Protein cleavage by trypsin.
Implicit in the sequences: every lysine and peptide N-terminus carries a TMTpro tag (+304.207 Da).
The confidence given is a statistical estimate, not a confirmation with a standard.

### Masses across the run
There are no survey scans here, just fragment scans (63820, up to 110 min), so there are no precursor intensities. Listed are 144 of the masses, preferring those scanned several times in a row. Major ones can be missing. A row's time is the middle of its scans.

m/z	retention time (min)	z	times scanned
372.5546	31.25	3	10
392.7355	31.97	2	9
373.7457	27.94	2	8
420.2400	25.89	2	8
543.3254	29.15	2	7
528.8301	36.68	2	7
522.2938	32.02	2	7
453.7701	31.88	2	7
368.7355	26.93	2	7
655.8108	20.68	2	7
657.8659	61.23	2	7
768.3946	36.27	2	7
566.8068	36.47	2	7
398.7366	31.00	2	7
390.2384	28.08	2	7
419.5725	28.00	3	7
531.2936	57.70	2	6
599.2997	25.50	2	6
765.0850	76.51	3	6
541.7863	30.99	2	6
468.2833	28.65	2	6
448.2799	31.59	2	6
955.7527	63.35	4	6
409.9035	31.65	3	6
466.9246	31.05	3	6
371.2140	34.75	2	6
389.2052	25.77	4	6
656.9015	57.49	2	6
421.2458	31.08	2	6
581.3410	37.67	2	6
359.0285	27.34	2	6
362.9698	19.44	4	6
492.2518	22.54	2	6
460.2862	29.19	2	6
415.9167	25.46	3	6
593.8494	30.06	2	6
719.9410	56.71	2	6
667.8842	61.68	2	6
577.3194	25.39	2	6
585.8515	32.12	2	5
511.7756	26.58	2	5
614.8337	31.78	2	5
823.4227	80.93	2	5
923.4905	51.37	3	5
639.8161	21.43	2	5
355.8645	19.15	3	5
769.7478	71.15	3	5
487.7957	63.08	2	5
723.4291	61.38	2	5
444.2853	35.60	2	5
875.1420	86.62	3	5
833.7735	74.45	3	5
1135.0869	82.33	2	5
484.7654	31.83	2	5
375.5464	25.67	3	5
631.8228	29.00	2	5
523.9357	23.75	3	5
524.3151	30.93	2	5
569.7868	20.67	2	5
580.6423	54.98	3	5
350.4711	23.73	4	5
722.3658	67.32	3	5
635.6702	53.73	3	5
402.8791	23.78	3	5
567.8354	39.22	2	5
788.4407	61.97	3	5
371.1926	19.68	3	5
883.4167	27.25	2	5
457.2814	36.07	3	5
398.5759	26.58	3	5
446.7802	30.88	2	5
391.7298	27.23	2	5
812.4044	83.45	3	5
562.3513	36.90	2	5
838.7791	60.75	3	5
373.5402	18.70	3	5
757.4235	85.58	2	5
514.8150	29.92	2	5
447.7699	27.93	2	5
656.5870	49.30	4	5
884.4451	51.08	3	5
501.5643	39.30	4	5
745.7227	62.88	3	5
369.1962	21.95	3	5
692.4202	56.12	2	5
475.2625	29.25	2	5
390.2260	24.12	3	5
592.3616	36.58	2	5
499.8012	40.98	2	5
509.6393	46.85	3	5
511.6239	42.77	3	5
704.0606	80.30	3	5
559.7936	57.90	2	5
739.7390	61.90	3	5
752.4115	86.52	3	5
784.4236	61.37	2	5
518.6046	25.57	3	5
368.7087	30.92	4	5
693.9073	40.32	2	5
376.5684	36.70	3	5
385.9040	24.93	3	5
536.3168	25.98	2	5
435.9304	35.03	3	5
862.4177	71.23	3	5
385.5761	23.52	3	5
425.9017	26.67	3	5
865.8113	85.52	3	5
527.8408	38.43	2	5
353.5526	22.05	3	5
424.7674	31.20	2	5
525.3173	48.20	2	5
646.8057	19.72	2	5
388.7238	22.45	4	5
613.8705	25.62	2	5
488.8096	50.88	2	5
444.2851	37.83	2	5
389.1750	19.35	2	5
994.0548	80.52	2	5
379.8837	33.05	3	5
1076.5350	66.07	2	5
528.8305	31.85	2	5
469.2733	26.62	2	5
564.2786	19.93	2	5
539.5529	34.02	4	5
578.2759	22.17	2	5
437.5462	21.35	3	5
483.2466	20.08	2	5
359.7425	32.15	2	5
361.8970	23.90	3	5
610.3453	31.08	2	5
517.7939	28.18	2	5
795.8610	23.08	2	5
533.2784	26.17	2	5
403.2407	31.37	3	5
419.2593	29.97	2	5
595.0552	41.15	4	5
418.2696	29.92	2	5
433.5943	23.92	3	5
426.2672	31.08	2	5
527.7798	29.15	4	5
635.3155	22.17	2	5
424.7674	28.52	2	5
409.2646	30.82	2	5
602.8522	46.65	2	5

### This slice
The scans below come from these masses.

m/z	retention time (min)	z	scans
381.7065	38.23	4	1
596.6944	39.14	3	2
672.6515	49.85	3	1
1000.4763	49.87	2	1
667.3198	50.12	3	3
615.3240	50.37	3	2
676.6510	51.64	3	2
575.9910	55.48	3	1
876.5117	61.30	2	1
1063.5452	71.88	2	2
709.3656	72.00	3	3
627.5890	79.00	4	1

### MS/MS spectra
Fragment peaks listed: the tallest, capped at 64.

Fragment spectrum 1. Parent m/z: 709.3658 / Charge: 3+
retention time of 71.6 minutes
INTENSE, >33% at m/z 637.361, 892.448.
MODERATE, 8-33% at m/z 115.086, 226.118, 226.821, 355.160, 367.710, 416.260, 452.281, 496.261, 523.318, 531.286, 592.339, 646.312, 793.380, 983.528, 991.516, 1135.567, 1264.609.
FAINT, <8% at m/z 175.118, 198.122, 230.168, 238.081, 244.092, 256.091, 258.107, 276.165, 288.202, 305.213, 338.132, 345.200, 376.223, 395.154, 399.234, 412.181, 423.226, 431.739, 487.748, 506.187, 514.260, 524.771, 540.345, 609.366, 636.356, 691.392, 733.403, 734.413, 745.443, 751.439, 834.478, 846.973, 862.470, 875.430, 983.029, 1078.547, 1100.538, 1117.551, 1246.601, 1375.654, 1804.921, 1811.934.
Ion assignments:
mz,ion
175.118,y1
198.122,internal PQ-CO
226.118,internal PQ
244.092,internal DQ
258.107,internal QE
288.202,y2
305.213,whole tag
355.160,internal PQE
399.234,y3-NH3
412.181,internal PQEG
416.260,y3
452.281,b1
487.748,y8-NH3++
496.261,y8++
506.187,internal FDDQ
514.260,y4-NH3
523.318,b2
531.286,y4
609.366,a3
637.361,b3
646.312,y5
734.413,b4
793.380,y6
834.478,a5
862.470,b5
892.448,y7
991.516,b6
1078.547,y9
1117.551,b8-H2O
1135.567,b8
1246.601,y11-H2O
1264.609,y11
1375.654,y12-NH3
Interpretation: FANPQEGSVVFDDQIR
Reliability: 99%

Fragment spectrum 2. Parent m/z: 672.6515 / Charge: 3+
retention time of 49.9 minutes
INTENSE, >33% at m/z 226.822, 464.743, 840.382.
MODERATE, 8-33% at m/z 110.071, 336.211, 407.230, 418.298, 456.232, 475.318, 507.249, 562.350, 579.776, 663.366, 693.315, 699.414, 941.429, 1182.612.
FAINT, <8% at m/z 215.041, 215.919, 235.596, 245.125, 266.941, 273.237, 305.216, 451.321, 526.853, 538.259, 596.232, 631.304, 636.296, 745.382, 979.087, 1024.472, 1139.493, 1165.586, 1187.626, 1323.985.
Ion assignments:
mz,ion
110.071,Imm-H
245.125,y2-NH3
305.216,whole tag
407.230,b5++
418.298,b1
456.232,b6-NH3++
464.743,b6++
475.318,b2
507.249,y5
538.259,b7++
562.350,b3
579.776,b8-H2O++
636.296,y6
693.315,y7
699.414,b4
840.382,y8
941.429,y9
1024.472,y10-CH4SO
1139.493,y11-CH4SO
Interpretation: LGSHNDM(+15.99)TFGEGTSSR
Reliability: 99%

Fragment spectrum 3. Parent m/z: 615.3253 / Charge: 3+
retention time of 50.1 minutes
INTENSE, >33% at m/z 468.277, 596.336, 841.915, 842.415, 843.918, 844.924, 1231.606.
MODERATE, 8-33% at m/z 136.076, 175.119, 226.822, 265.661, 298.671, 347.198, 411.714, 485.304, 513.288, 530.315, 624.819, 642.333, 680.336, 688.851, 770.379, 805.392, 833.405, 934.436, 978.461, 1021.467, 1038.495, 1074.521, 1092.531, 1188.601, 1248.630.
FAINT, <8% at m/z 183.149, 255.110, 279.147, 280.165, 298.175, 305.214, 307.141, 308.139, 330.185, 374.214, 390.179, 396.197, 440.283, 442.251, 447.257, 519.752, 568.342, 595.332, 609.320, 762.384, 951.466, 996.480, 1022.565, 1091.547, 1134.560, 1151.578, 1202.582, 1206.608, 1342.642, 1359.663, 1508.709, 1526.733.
Ion assignments:
mz,ion
136.076,Imm-Y
175.119,y1
265.661,y4++
280.165,internal PLS-H2O
298.175,internal PLS
305.214,whole tag
330.185,y5++
411.714,y6++
440.283,a1
442.251,y3-NH3
468.277,b1
513.288,y4-NH3
519.752,y8++
530.315,y4
568.342,a2
596.336,b2
609.320,parent-H2O+++
624.819,y10++
642.333,y5-NH3
680.336,y11-NH3++
688.851,y11++
805.392,y6-NH3
934.436,y7-NH3
951.466,y7
1021.467,y8-NH3
1038.495,y8
1134.560,y9-NH3
1151.578,y9
1231.606,y10-NH3
1248.630,y10
1359.663,y11-NH3
Interpretation: YQPLSEYEAQRR
Reliability: 99%

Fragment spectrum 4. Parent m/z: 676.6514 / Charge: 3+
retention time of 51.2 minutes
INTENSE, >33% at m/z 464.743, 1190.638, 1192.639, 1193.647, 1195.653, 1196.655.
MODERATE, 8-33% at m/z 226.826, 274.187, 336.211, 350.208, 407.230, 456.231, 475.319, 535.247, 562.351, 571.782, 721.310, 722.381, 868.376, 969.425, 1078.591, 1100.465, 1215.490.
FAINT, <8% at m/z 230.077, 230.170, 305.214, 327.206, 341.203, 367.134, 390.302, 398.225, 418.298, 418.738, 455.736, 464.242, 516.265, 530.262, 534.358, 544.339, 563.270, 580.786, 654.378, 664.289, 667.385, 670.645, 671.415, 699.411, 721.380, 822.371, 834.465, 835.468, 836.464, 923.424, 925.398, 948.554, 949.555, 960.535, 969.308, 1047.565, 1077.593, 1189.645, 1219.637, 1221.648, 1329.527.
Ion assignments:
mz,ion
230.077,internal ND
305.214,whole tag
341.203,b4-H2O++
350.208,b4++
367.134,internal HND
390.302,a1
398.225,b5-H2O++
407.230,b5++
418.298,b1
455.736,b6-H2O++
456.231,b6-NH3++
464.743,b6++
475.319,b2
530.262,b7++
534.358,a3
535.247,y5
544.339,b3-H2O
562.351,b3
571.782,b8-H2O++
580.786,b8++
664.289,y6
670.645,parent-H2O+++
671.415,a4
699.411,b4
721.310,y7
868.376,y8
969.425,y9
1100.465,y10
1215.490,y11
1329.527,y12
Interpretation: LGSHNDMTFGEGTS(+27.99)SR
Reliability: 35%
Next best: LGSHNDMTFGEGTSS(+27.99)R, 35%; LGSHNDMTFGEGT(+27.99)SSR, 20%
The site of the modification is ambiguous.

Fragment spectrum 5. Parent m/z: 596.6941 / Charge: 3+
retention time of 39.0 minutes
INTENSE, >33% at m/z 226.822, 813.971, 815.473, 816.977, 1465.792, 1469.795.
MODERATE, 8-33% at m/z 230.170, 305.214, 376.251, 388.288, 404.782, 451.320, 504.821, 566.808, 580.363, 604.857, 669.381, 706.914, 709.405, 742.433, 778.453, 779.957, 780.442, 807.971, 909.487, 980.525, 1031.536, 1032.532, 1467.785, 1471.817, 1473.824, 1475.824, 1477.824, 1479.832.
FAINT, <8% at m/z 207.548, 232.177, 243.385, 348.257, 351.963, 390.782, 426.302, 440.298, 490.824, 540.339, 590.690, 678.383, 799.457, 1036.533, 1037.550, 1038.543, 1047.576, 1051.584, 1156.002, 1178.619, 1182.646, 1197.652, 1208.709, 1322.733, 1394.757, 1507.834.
Ion assignments:
mz,ion
305.214,whole tag
348.257,a1
376.251,b1
404.782,b2++
440.298,b3++
451.320,y1
504.821,b4++
540.339,b5++
580.363,y2
590.690,parent-H2O+++
604.857,b6++
669.381,b7++
706.914,y7++
709.405,y3
780.442,y4
909.487,y5
980.525,y6
1208.709,b6
Interpretation: AKAEAEEK
Reliability: 99%

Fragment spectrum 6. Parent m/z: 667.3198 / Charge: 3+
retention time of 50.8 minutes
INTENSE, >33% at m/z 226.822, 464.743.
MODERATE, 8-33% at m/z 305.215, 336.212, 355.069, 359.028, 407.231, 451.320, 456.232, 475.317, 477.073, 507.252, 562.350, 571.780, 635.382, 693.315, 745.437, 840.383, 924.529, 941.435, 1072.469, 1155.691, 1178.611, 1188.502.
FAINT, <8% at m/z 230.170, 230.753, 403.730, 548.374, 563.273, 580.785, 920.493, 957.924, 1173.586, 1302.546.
Compared with scan 2, the neutral mass is about 16.00 Da lighter. Recurring here: that scan's b2, b3, b5++, b6++, y5, y7, y8 and y9.
Ion assignments:
mz,ion
305.215,whole tag
407.231,b5++
456.232,b6-NH3++
464.743,b6++
475.317,b2
507.252,y5
562.350,b3
571.780,b8-H2O++
580.785,b8++
693.315,y7
840.383,y8
941.435,y9
1072.469,y10
Interpretation: LGSHNDMTFGEGTSSR
Reliability: 99%

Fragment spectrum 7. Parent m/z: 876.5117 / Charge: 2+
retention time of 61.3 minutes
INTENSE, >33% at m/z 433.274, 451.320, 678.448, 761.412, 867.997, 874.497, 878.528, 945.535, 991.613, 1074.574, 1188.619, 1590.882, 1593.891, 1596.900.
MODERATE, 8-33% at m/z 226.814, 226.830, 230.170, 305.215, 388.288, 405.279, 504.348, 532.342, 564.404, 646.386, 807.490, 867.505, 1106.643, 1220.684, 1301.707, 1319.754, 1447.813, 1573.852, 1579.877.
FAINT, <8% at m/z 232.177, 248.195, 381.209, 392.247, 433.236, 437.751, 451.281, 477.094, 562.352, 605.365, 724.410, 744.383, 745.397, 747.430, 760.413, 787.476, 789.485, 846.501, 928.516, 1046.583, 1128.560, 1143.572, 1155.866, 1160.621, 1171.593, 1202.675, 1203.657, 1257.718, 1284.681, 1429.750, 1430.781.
Ion assignments:
mz,ion
305.215,whole tag
405.279,a1
433.274,b1
451.320,y1
504.348,a2
532.342,b2
564.404,y2
646.386,b3
678.448,y3
744.383,b4-NH3
761.412,b4
789.485,y4-H2O
807.490,y4
846.501,a5
867.505,parent-H2O++
867.997,parent-NH3++
874.497,b5
878.528,y5
928.516,b6-NH3
945.535,b6
991.613,y6
1046.583,a7
1074.574,b7
1106.643,y7
1160.621,a8
1171.593,b8-NH3
1188.619,b8
1202.675,y8-H2O
1203.657,y8-NH3
1220.684,y8
1284.681,b9-NH3
1301.707,b9
1319.754,y9
Interpretation: QVNDIAENIK
Reliability: 99%

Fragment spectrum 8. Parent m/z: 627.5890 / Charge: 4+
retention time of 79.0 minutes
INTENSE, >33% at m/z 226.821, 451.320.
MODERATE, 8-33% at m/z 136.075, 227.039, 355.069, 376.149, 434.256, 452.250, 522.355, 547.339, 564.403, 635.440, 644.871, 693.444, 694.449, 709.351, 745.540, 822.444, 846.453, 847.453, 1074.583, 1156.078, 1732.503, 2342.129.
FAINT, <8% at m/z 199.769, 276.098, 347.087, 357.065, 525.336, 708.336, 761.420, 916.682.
Ion assignments:
mz,ion
136.075,Imm-Y
376.149,internal PDY
451.320,y1
452.250,b1
522.355,y2
635.440,y3
709.351,b4
Interpretation: M(+15.99)ADAIDAYQPDYVVLAK
Reliability: 90%

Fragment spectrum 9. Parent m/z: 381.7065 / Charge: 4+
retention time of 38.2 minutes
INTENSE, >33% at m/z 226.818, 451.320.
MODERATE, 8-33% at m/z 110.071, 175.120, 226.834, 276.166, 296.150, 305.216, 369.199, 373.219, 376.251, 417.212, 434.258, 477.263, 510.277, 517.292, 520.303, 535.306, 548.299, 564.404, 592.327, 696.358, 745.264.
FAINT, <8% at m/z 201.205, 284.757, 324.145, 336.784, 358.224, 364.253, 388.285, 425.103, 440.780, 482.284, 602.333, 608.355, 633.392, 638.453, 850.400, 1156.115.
Ion assignments:
mz,ion
110.071,Imm-H
175.120,y1
276.166,y2
305.216,whole tag
373.219,y3
376.251,b1
417.212,y6++
510.277,y4
592.327,b3
696.358,y5
Interpretation: ATDVHWHPTR
Reliability: 99%

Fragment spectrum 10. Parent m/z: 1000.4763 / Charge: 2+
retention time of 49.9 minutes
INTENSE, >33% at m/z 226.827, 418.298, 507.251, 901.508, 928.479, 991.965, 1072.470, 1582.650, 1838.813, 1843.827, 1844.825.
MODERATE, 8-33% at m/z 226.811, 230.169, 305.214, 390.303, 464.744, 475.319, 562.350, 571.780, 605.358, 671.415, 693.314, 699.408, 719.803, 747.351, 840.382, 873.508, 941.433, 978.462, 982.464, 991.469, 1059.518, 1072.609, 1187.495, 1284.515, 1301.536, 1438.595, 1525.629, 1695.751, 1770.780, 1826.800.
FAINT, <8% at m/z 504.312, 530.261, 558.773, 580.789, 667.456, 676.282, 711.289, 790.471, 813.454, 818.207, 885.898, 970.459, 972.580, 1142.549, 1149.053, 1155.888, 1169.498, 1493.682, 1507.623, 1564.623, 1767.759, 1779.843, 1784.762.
The same neutral mass as scan 6, at another charge. The peaks in common include scan 6's b2, b3, b8++, y5, y7, y8, y9 and y10.
Ion assignments:
mz,ion
305.214,whole tag
390.303,a1
418.298,b1
475.319,b2
507.251,y5
562.350,b3
571.780,b8-H2O++
580.789,b8++
671.415,a4
676.282,y7-NH3
693.314,y7
699.408,b4
711.289,y13-NH3++
719.803,y13++
747.351,b11++
813.454,b5
840.382,y8
928.479,b6
941.433,y9
991.469,parent-H2O++
991.965,parent-NH3++
1059.518,b7
1072.470,y10
1142.549,b8-H2O
1187.495,y11
1284.515,y12-NH3
1301.536,y12
1438.595,y13
1507.623,y14-H2O
1525.629,y14
1582.650,y15
Interpretation: LGSHNDMTFGEGTSSR
Reliability: 99%

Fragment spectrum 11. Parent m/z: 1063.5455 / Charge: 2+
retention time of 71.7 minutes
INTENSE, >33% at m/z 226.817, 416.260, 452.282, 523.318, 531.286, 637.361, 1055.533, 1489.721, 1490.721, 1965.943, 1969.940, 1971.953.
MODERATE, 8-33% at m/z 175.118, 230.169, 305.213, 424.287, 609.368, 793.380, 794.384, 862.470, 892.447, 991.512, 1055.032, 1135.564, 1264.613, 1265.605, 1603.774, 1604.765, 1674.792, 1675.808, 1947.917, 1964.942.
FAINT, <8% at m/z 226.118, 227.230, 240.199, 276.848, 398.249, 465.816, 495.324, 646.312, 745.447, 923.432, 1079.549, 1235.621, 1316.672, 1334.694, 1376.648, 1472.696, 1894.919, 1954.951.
Same neutral mass as scan 1, at another charge and at about the same time. Recurring here: that scan's b8, y1, y3, y4, y5, y6, y7 and y11.
Ion assignments:
mz,ion
175.118,y1
226.118,internal PQ
305.213,whole tag
398.249,y3-H2O
416.260,y3
424.287,a1
452.282,b1
495.324,a2
523.318,b2
531.286,y4
609.368,a3
637.361,b3
646.312,y5
793.380,y6
862.470,b5
892.447,y7
991.512,b6
1055.032,parent-NH3++
1135.564,b8
1264.613,y11
1316.672,b10-NH3
1472.696,y13-NH3
1489.721,y13
1603.774,y14
1604.765,y14 isotope
1674.792,y15
Interpretation: FANPQEGSVVFDDQIR
Reliability: 99%

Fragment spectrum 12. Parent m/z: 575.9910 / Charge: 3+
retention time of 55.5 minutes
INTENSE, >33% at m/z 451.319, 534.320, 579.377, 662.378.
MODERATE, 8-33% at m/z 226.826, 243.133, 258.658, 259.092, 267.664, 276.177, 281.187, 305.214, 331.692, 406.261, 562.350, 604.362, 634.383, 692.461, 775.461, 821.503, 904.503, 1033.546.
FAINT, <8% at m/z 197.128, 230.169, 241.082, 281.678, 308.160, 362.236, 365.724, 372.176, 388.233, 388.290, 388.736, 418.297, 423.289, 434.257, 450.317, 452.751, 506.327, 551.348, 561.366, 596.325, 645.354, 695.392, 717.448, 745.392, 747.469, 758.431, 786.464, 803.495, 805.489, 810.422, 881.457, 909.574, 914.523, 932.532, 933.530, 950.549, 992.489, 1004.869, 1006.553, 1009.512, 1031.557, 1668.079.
Ion assignments:
mz,ion
305.214,whole tag
406.261,a1
434.257,b1
596.325,y5
604.362,b3
695.392,y6
717.448,b4
810.422,y7
881.457,y8
992.489,y9-NH3
1009.512,y9
1031.557,b7
Interpretation: ELGIQADVANVHR
Reliability: 90%

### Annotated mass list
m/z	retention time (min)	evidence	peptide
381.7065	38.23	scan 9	ATDVHWHPTR
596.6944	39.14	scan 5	AKAEAEEK
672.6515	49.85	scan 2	LGSHNDM(+15.99)TFGEGTSSR
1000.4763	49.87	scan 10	LGSHNDMTFGEGTSSR
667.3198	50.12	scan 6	LGSHNDMTFGEGTSSR
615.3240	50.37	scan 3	YQPLSEYEAQRR
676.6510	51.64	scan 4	LGSHNDMTFGEGTS(+27.99)SR (site uncertain)
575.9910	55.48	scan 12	ELGIQADVANVHR
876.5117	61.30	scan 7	QVNDIAENIK
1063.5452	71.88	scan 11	FANPQEGSVVFDDQIR
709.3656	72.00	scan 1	FANPQEGSVVFDDQIR
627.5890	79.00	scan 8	M(+15.99)ADAIDAYQPDYVVLAK